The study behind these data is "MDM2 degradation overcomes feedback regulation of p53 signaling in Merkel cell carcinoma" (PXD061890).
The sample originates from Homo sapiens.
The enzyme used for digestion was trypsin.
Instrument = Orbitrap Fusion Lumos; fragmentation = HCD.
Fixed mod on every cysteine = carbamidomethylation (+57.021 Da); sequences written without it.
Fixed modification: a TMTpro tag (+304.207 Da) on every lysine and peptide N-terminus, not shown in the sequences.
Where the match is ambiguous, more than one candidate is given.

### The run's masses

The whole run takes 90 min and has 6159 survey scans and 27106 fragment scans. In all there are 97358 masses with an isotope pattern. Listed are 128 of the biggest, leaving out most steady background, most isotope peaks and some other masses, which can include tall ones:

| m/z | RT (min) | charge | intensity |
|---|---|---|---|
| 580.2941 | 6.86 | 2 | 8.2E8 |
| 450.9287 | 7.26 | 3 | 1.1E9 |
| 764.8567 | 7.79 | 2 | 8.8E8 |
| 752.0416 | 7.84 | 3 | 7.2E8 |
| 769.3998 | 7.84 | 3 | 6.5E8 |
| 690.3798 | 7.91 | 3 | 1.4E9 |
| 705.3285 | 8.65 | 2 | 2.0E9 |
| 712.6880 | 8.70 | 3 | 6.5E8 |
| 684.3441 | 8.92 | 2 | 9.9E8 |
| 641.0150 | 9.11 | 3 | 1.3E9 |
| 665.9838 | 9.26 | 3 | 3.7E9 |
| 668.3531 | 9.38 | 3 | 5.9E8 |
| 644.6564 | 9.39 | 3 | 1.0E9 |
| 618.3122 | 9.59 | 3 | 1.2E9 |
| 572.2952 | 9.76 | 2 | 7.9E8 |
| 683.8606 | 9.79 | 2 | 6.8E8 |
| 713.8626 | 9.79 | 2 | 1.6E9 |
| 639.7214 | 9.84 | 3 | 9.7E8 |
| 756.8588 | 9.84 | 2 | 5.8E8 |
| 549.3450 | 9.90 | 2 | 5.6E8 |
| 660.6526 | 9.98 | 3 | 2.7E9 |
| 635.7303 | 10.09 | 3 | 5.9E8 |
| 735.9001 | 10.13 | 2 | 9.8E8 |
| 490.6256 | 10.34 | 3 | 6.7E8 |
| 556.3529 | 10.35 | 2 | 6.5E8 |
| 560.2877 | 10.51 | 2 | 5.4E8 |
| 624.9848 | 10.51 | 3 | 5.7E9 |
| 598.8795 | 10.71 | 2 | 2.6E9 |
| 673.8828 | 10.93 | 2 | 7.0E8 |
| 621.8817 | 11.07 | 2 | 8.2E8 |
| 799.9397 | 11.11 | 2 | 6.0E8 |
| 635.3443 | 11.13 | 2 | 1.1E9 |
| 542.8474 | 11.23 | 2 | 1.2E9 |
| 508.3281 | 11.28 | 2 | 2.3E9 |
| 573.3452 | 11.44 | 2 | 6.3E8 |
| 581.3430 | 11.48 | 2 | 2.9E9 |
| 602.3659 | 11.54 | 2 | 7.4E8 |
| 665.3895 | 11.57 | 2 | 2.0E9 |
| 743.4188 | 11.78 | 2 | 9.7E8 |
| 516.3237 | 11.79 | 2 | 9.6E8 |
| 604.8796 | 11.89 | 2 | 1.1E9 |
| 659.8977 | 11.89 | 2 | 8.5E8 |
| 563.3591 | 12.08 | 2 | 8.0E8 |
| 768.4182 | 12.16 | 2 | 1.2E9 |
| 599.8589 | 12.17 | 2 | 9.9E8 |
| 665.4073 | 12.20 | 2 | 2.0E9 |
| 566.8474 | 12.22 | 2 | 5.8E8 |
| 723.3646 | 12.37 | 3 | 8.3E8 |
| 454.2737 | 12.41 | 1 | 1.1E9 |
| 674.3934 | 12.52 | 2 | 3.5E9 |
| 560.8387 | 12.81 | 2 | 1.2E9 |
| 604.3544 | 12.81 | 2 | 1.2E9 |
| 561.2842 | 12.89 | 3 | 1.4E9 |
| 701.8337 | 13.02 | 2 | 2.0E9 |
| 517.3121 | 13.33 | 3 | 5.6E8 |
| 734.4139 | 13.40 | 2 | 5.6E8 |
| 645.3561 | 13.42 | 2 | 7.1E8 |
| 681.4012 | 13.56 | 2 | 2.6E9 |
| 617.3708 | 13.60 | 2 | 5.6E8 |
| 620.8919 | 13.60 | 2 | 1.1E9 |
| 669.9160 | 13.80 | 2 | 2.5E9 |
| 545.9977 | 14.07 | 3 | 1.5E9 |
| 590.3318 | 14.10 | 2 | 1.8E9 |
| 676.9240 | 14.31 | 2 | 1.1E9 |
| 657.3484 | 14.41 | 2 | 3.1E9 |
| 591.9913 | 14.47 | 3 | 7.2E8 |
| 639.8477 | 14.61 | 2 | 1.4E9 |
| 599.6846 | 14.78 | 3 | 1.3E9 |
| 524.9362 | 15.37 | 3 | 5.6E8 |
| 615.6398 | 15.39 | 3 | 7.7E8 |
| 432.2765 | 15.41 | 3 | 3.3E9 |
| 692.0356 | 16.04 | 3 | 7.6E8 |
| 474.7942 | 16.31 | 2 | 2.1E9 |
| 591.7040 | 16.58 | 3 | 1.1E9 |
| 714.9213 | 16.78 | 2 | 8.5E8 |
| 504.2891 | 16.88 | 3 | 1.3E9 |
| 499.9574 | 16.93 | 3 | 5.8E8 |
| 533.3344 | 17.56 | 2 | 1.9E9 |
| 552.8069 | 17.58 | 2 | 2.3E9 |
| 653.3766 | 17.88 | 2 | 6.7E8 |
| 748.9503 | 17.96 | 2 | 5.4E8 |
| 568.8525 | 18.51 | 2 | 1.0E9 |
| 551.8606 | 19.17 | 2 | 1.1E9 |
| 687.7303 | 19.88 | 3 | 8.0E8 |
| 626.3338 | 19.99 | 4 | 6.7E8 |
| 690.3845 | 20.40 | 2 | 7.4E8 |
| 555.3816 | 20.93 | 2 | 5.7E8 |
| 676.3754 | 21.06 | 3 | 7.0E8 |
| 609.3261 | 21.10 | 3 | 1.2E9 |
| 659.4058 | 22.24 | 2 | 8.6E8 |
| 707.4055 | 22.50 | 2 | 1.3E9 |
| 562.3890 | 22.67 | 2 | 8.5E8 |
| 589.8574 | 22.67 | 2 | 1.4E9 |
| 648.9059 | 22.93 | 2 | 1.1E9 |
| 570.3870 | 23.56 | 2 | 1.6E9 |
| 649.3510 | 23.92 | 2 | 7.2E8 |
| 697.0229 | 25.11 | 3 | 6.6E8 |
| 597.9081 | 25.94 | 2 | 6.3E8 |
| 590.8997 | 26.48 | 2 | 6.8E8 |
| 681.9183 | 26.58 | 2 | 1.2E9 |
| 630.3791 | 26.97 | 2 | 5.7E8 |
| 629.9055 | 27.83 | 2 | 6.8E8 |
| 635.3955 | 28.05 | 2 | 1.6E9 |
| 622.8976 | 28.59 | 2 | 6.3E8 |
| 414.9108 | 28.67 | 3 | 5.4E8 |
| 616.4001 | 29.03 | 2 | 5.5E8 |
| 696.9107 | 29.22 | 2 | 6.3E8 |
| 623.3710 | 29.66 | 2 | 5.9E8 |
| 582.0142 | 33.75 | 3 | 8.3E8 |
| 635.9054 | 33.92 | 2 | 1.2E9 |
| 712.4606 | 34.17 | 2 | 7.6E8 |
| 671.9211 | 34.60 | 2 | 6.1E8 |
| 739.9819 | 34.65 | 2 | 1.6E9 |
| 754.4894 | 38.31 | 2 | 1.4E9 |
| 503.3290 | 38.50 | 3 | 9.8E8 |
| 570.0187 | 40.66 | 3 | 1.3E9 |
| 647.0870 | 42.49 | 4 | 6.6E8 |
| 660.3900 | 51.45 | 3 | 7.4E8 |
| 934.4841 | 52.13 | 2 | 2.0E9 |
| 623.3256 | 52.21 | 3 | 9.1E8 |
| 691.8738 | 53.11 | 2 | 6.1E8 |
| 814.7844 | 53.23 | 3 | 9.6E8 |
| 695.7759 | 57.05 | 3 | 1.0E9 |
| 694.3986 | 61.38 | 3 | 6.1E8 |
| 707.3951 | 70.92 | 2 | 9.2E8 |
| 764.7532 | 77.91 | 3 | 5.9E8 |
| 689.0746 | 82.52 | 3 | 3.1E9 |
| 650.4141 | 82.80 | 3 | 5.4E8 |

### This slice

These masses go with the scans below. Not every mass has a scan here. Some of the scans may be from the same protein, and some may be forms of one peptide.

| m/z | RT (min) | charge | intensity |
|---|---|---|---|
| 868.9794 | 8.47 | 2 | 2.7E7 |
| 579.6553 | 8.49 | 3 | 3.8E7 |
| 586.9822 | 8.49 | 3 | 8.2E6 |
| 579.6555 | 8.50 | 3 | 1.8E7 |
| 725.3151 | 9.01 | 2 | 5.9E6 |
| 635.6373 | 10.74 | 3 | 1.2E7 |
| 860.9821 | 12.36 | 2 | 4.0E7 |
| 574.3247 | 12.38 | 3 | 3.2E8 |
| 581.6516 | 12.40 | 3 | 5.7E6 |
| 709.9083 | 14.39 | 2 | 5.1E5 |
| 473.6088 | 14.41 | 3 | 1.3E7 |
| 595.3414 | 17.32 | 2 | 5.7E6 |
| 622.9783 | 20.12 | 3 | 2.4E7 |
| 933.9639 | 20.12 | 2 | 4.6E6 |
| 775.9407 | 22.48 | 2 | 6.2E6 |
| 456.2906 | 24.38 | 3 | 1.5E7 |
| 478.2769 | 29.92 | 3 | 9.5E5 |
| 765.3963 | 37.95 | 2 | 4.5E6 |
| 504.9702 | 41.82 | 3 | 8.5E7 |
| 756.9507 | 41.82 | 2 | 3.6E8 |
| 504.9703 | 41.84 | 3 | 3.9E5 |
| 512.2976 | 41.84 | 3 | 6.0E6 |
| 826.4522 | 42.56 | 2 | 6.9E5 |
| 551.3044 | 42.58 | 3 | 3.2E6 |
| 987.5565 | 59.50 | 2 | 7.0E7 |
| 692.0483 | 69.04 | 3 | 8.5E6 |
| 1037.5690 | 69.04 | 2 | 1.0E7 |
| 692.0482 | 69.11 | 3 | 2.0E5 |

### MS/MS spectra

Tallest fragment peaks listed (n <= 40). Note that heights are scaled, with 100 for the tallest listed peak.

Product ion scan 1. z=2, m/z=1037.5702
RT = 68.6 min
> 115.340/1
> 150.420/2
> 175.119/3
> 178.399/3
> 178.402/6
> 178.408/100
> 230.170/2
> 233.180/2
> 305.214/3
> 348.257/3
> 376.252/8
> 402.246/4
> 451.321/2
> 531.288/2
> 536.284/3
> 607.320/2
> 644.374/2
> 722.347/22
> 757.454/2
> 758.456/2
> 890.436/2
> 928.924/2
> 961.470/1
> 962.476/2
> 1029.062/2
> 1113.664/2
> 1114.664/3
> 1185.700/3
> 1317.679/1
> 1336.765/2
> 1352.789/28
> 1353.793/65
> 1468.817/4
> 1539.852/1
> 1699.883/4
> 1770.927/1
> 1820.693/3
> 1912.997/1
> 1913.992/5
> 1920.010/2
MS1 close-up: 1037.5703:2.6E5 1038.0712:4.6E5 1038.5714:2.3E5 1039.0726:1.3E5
Annotation:
  175.12 y1
  402.25 y3
  531.29 y4
  644.37 y5
  757.45 y6
  1113.66 y10
  1352.79 y13
  376.25 b1
  536.28 b2
  607.32 b3
  722.35 b4
  890.44 b6
  961.47 b7
  1317.68 b11
  348.26 a1
  1029.06 parent-NH3++
  305.21 intact tag
  962.48 b7 iso1
Leading candidate: ACAN(+0.98)PAAGSVILLENLR, 99%
From: Phosphoglycerate kinase 1 (PGK1, P00558)

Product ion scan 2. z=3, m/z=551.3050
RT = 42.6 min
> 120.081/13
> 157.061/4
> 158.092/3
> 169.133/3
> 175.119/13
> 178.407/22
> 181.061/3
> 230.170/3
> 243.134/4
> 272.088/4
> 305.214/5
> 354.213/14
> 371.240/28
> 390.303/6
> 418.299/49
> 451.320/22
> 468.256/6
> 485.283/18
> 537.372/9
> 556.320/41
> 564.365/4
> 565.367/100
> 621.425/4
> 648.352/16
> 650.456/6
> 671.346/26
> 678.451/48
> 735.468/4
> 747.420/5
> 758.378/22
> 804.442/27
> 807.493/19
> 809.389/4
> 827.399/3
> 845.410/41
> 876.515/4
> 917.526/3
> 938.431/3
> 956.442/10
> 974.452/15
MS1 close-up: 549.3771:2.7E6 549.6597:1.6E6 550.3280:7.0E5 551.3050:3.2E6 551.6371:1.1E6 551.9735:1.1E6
Annotation:
  175.12 y1
  371.24 y3
  485.28 y4
  556.32 y5
  671.35 y6
  758.38 y7
  845.41 y8
  974.45 y9
  418.30 b1
  565.37 b2
  678.45 b3
  807.49 b4
  158.09 y1-NH3
  354.21 y3-NH3
  468.26 y4-NH3
  827.40 y8-H2O
  956.44 y9-H2O
  876.52 b5-H2O
  390.30 a1
  537.37 a2
  650.46 a3
  243.13 int. LE
  120.08 imm F
  305.21 intact tag
Leading candidate: LFLESSDANPVR, 99%
From: Midasin (MDN1, Q9NU22)
Probable co-eluting peptide: DLDVGINAVK (3+, m/z 551.33): y1 451.32, y3 621.43, b3 648.35, y4 735.47, b4 747.42, b5 804.44, b6 917.53

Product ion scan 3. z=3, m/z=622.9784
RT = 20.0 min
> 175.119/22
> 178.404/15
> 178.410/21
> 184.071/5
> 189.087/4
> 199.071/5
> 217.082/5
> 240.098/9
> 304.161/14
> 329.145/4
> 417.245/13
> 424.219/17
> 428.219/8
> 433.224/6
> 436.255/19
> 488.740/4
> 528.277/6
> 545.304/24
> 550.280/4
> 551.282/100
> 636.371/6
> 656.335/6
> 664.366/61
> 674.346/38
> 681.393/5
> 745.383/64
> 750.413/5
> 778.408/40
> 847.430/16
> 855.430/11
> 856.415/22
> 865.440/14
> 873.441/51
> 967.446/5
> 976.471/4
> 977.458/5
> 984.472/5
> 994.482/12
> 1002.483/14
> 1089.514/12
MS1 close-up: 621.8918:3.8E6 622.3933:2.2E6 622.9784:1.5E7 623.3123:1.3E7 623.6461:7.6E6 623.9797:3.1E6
Annotation:
  175.12 y1
  304.16 y2
  417.25 y3
  545.30 y4
  674.35 y5
  745.38 y6
  873.44 y7
  1002.48 y8
  1089.51 y9
  436.26 b1
  551.28 b2
  664.37 b3
  778.41 b4
  865.44 b5
  994.48 b6
  528.28 y4-NH3
  656.34 y5-H2O
  855.43 y7-H2O
  856.42 y7-NH3
  428.22 y7-H2O++
  984.47 y8-H2O
  847.43 b5-H2O
  976.47 b6-H2O
  977.46 b6-NH3
  636.37 a3
  750.41 a4
  189.09 int. SE-CO
  199.07 int. SE-H2O
  217.08 int. SE
  329.15 int. EQA
Leading candidate: MDLNSEQAEQLER, 99%
From: Protein FAM98B (FAM98B, Q52LJ0)

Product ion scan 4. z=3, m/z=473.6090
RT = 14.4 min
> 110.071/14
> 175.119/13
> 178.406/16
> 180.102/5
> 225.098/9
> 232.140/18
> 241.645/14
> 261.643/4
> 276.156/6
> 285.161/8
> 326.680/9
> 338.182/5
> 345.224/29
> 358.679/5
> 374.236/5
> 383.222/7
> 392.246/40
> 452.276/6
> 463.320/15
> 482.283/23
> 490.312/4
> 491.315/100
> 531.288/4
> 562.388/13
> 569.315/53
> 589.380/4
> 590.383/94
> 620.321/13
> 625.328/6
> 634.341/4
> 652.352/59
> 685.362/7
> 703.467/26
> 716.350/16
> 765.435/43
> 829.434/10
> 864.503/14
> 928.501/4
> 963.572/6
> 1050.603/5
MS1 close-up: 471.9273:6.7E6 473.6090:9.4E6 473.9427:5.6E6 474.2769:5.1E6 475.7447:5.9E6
Annotation:
  175.12 y1
  232.14 y2
  345.22 y3
  482.28 y4
  241.65 y4++
  569.32 y5
  285.16 y5++
  716.35 y6
  358.68 y6++
  829.43 y7
  928.50 y8
  392.25 b1
  491.32 b2
  590.38 b3
  703.47 b4
  276.16 y5-H2O++
  652.35 y6-CH4SO
  326.68 y6-CH4SO++
  765.44 y7-CH4SO
  864.50 y8-CH4SO
  963.57 y9-CH4SO
  463.32 a2
  562.39 a3
  452.28 parent-CH4SO+++
  225.10 int. SH
  338.18 int. SHL
  110.07 imm H
Leading candidate: SVVLM(+15.99)SHLGR, 99%
From: Phosphoglycerate kinase 1 (PGK1, P00558)

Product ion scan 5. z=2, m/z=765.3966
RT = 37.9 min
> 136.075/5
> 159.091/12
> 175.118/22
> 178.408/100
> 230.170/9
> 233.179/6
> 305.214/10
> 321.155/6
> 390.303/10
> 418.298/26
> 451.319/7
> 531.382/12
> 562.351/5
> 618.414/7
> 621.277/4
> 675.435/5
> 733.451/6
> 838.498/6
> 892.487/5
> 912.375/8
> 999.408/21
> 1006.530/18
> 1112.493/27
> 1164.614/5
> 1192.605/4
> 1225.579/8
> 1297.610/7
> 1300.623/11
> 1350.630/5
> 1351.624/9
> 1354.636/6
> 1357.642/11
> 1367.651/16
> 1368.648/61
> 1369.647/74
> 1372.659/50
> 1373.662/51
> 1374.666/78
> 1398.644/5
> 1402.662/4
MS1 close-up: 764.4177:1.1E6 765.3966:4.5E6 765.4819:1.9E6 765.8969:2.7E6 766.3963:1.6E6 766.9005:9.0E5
Annotation:
  175.12 y1
  912.38 y7
  999.41 y8
  1112.49 y9
  418.30 b1
  531.38 b2
  618.41 b3
  892.49 b6
  1006.53 b7
  1192.61 b8
  321.16 y2-NH3
  621.28 y4-NH3
  390.30 a1
  1164.61 a8
  136.08 imm Y
  159.09 imm W
  305.21 intact tag
Leading candidate: LLSCGGNWYR, 99%
From: Midasin (MDN1, Q9NU22)

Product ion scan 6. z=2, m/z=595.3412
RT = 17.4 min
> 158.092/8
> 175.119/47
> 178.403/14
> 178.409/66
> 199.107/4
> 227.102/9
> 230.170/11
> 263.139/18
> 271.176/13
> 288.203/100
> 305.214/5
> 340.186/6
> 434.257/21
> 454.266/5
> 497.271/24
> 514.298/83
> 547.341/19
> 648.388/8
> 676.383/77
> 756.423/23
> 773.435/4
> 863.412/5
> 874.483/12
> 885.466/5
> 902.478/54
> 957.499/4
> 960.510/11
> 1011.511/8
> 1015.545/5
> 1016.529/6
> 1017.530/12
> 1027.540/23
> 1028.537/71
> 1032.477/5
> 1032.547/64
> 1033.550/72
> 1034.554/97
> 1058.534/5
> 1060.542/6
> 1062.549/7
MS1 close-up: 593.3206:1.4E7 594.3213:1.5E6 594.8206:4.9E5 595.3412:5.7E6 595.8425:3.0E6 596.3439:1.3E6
Annotation:
  175.12 y1
  288.20 y2
  514.30 y4
  756.42 y6
  434.26 b1
  547.34 b2
  676.38 b3
  773.44 b4
  902.48 b5
  158.09 y1-NH3
  271.18 y2-NH3
  497.27 y4-NH3
  648.39 a3
  874.48 a5
  199.11 int. EP-CO
  227.10 int. EP
  340.19 int. LEP
  305.21 intact tag
Leading candidate: ELEPELR, 99%
From: Alpha-ketoglutarate-dependent dioxygenase alkB homolog 7, mitochondrial (ALKBH7, Q9BT30)

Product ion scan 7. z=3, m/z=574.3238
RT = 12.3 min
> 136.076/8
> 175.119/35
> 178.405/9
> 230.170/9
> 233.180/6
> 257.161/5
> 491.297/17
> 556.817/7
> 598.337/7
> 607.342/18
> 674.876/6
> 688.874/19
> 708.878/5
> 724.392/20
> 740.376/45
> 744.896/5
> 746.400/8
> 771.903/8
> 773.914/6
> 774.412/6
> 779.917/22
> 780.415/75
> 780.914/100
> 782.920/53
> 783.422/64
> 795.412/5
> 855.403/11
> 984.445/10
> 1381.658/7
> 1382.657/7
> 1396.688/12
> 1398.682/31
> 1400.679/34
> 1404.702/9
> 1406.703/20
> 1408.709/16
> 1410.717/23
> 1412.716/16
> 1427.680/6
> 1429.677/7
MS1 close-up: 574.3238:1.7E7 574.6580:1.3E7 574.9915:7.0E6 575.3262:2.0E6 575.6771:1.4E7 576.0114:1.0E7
Annotation:
  175.12 y1
  740.38 y6
  855.40 y7
  984.45 y8
  491.30 b3++
  556.82 b4++
  607.34 b5++
  688.87 b6++
  724.39 b7++
  257.16 y2-NH3
  598.34 b5-H2O++
  136.08 imm Y
Leading candidate: KEDMTYAVR, 99%
From: Serine/arginine-rich splicing factor 1 (SRSF1, Q07955)

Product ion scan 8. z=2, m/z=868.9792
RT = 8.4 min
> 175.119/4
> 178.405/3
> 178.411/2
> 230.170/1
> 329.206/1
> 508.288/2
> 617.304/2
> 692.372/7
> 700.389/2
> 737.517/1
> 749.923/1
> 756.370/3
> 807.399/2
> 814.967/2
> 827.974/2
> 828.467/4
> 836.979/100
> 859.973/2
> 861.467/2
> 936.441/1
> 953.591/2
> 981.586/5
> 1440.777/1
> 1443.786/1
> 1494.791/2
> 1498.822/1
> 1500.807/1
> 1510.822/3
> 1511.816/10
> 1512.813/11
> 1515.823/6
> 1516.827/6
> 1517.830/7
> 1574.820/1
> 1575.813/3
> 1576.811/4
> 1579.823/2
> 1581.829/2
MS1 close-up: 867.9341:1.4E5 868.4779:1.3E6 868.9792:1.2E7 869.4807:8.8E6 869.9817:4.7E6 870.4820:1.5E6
Annotation:
  175.12 y1
  508.29 y4
  756.37 y6
  737.52 b1
  981.59 b3
  692.37 y6-CH4SO
  807.40 y7-CH4SO
  936.44 y8-CH4SO
  953.59 a3
  836.98 parent-CH4SO++
  859.97 parent-H2O++
Leading candidate: KEDM(+15.99)TYAVR, 90%
From: Serine/arginine-rich splicing factor 1 (SRSF1, Q07955)

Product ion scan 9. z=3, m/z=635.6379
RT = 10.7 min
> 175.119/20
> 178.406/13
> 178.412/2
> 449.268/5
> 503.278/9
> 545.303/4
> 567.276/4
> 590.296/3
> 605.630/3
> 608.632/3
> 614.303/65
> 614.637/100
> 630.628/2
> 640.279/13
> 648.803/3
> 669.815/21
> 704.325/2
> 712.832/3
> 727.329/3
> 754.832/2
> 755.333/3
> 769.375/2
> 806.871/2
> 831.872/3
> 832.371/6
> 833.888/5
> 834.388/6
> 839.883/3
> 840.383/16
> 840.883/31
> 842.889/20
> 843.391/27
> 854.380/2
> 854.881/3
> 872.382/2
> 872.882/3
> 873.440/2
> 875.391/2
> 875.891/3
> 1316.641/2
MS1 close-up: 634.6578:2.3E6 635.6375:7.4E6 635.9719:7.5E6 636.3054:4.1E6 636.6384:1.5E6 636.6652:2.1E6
Annotation:
  175.12 y1
  545.30 y4
  873.44 y7
  669.82 y11++
  727.33 y12++
  567.28 b2
  503.28 b2-CH4SO
  614.30 parent-CH4SO+++
  614.64 parent-CH4SO+++ iso1
Leading candidate: M(+15.99)DLNSEQAEQLER and a sodium ion in place of a proton (+21.982 Da), position not fixed by the fragments, 40%
From: Protein FAM98B (FAM98B, Q52LJ0), if the peptide is right

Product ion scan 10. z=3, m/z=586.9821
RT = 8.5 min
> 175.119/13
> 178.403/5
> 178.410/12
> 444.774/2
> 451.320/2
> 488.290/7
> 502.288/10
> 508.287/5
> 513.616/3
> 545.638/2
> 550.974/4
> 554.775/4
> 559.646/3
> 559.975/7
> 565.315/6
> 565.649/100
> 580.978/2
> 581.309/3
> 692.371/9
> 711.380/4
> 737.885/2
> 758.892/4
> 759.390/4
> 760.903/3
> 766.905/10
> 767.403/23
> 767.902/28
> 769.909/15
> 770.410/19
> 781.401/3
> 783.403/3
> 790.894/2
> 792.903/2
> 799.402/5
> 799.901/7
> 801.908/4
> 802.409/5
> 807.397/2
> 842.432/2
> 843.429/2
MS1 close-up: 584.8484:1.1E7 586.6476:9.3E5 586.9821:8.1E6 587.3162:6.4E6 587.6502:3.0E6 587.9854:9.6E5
Annotation: none
Leading candidate: unknown

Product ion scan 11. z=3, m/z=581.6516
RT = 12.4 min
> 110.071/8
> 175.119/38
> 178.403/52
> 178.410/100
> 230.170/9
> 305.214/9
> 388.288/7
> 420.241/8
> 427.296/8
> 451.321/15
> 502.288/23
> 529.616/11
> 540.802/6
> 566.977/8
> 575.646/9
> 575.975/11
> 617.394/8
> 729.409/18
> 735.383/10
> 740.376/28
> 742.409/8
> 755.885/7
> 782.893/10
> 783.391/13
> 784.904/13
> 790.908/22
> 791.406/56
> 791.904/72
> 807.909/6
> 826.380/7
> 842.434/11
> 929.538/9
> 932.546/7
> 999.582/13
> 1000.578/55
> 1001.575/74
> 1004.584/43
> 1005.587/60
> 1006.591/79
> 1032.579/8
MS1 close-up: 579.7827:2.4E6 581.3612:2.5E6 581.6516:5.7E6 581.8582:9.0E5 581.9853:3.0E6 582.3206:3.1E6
Annotation:
  175.12 y1
  740.38 y6
  502.29 b3++
  735.38 b7++
  575.65 parent-H2O+++
  575.98 parent-NH3+++
  305.21 intact tag
Leading candidate: KEDMTYAVR and a sodium ion in place of a proton (+21.982 Da), position not fixed by the fragments, 35%
From: Serine/arginine-rich splicing factor 1 (SRSF1, Q07955), if the peptide is right

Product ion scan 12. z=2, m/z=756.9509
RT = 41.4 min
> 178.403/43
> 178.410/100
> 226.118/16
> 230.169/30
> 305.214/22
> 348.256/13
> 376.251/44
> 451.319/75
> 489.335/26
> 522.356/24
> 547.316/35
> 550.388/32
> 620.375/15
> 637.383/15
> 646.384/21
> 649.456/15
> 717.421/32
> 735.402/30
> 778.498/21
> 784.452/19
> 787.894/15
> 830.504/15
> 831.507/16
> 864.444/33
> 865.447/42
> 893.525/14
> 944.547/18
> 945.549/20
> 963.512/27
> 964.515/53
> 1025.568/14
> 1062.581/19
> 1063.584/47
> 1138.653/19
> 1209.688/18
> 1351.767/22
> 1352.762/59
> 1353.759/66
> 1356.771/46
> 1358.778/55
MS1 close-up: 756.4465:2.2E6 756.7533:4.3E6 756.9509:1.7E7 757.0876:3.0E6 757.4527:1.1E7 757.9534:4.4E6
Annotation:
  451.32 y1
  550.39 y2
  649.46 y3
  778.50 y4
  893.53 y5
  376.25 b1
  489.34 b2
  620.38 b3
  735.40 b4
  864.44 b5
  963.51 b6
  1062.58 b7
  348.26 a1
  305.21 intact tag
Leading candidate: ALMDEVVK, 99%
From: Phosphoglycerate kinase 1 (PGK1, P00558)

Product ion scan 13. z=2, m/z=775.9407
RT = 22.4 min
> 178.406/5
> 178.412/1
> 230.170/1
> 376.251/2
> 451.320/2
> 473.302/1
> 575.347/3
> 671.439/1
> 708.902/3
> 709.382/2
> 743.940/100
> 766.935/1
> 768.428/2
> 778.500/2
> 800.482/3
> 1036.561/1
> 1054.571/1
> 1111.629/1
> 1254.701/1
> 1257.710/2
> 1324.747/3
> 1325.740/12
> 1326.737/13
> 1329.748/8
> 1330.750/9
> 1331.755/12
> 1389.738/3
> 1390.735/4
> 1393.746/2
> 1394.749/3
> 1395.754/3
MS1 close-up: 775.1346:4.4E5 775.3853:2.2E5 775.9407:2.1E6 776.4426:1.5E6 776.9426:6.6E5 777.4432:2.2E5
Annotation:
  451.32 y1
  800.48 y4
  376.25 b1
  1111.63 y7-CH4SO
  1036.56 b7-CH4SO
  743.94 parent-CH4SO++
  766.94 parent-H2O++
Leading candidate: ALM(+15.99)DEVVK, carrying a sodium ion in place of a proton (+21.982 Da) at an undetermined site, 40%
From: Phosphoglycerate kinase 1 (PGK1, P00558), if the peptide is right

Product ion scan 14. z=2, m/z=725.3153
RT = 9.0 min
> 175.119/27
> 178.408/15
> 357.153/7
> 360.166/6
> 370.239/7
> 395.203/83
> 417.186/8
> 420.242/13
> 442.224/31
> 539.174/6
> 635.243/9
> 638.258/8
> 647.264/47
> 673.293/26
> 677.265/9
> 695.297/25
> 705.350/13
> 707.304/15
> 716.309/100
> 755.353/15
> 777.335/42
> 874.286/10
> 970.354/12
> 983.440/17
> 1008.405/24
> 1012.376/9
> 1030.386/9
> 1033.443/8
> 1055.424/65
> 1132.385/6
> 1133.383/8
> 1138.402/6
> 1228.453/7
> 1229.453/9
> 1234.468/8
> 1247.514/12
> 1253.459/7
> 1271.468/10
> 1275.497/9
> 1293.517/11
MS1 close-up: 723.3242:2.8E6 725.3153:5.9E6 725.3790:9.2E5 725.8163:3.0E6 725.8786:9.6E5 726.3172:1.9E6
Annotation:
  175.12 y1
  395.20 y3
  673.29 y5
  1030.39 y8
  420.24 b1
  777.34 b4
  1055.42 b6
  1012.38 y8-H2O
  716.31 parent-H2O++
Leading candidate: DGYDYDGYR with a sodium ion in place of a proton (+21.982 Da) (unlocalised), 90%
From: Serine/arginine-rich splicing factor 1 (SRSF1, Q07955)

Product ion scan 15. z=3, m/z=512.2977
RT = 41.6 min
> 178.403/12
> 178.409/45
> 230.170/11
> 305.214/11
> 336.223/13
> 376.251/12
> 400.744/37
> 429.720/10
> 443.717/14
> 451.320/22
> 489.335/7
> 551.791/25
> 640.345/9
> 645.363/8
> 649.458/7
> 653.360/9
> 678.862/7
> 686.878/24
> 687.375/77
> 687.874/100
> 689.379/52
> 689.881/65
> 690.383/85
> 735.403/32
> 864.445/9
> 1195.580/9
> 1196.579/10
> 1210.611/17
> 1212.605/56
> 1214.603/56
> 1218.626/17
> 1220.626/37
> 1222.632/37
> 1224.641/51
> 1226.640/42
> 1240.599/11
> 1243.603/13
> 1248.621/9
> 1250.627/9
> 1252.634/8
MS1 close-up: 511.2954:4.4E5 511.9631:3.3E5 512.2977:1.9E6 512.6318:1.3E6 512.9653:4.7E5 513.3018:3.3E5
Annotation:
  451.32 y1
  649.46 y3
  400.74 y4++
  376.25 b1
  489.34 b2
  735.40 b4
  305.21 intact tag
Leading candidate: ALMDEVVK, carrying a sodium ion in place of a proton (+21.982 Da) at an undetermined site, 40%
From: Phosphoglycerate kinase 1 (PGK1, P00558), if the peptide is right

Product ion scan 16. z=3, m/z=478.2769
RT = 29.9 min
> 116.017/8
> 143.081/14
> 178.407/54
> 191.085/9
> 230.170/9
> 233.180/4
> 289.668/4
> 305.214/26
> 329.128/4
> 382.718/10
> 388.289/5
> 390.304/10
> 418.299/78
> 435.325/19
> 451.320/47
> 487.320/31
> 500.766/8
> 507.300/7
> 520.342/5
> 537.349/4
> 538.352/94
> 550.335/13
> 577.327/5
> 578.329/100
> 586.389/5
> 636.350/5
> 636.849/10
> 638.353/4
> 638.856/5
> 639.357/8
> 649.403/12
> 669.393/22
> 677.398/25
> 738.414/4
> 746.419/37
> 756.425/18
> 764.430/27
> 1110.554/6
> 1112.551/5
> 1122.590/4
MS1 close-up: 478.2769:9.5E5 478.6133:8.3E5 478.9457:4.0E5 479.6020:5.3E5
Annotation:
  451.32 y1
  538.35 y2
  669.39 y3
  756.43 y4
  418.30 b1
  578.33 b2
  677.40 b3
  764.43 b4
  520.34 y2-H2O
  738.41 y4-H2O
  746.42 b4-H2O
  390.30 a1
  550.34 a2
  649.40 a3
  305.21 intact tag
Leading candidate: LCVSMSK, 99%
From: Midasin (MDN1, Q9NU22)

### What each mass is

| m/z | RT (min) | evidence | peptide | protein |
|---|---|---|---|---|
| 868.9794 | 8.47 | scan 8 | KEDM(+15.99)TYAVR | SRSF1 |
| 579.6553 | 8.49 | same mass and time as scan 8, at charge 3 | KEDM(+15.99)TYAVR | SRSF1 |
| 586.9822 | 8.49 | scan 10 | unknown | - |
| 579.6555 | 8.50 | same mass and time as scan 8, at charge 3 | KEDM(+15.99)TYAVR | SRSF1 |
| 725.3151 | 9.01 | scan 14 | DGYDYDGYR and a sodium ion in place of a proton (+21.982 Da), position not fixed by the fragments | SRSF1 |
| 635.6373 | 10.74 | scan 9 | M(+15.99)DLNSEQAEQLER + a sodium ion in place of a proton (+21.982 Da) (site open) (only a guess) | FAM98B, if the peptide is right |
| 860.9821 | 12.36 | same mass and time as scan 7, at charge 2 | KEDMTYAVR | SRSF1 |
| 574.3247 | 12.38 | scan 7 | KEDMTYAVR | SRSF1 |
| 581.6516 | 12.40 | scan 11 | KEDMTYAVR + a sodium ion in place of a proton (+21.982 Da) (site open) (only a guess) | SRSF1, if the peptide is right |
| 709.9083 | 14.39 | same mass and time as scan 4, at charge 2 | SVVLM(+15.99)SHLGR | PGK1 |
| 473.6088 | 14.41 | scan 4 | SVVLM(+15.99)SHLGR | PGK1 |
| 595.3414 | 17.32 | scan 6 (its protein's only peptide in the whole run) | ELEPELR | ALKBH7 (rests on one peptide) |
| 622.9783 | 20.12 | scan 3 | MDLNSEQAEQLER | FAM98B |
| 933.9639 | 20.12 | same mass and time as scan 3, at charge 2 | MDLNSEQAEQLER | FAM98B |
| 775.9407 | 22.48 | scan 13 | ALM(+15.99)DEVVK and a sodium ion in place of a proton (+21.982 Da), position not fixed by the fragments (only a guess) | PGK1, if the peptide is right |
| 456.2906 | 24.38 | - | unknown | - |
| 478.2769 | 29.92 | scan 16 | LCVSMSK | MDN1 |
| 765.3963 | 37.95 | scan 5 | LLSCGGNWYR | MDN1 |
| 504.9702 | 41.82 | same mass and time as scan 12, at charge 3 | ALMDEVVK | PGK1 |
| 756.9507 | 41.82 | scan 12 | ALMDEVVK | PGK1 |
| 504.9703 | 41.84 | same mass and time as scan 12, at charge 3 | ALMDEVVK | PGK1 |
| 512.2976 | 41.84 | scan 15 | ALMDEVVK and a sodium ion in place of a proton (+21.982 Da), position not fixed by the fragments (only a guess) | PGK1, if the peptide is right |
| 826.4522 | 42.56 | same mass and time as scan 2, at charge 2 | LFLESSDANPVR | MDN1 |
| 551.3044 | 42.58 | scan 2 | LFLESSDANPVR | MDN1 |
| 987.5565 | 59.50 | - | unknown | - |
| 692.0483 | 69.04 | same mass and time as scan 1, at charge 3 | ACAN(+0.98)PAAGSVILLENLR | PGK1 |
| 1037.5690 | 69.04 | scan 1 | ACAN(+0.98)PAAGSVILLENLR | PGK1 |
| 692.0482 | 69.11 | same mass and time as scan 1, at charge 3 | ACAN(+0.98)PAAGSVILLENLR | PGK1 |

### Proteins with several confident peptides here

- Scans 1, 4 and 12: 3 peptides of Phosphoglycerate kinase 1 (PGK1, P00558). These scans cover residues 57-66, 107-123 and 354-361 of its 417 residues. Scans 13 and 15 may belong here too.
- Scans 2, 5 and 16: 3 peptides of Midasin (MDN1, Q9NU22). These scans cover residues 94-100, 126-137 and 446-455 of its 5596 residues.
- Scans 7, 8 and 14: 2 peptides of Serine/arginine-rich splicing factor 1 (SRSF1, Q07955). These scans cover residues 75-83 and 165-173 of its 248 residues. Scan 11 may belong here too.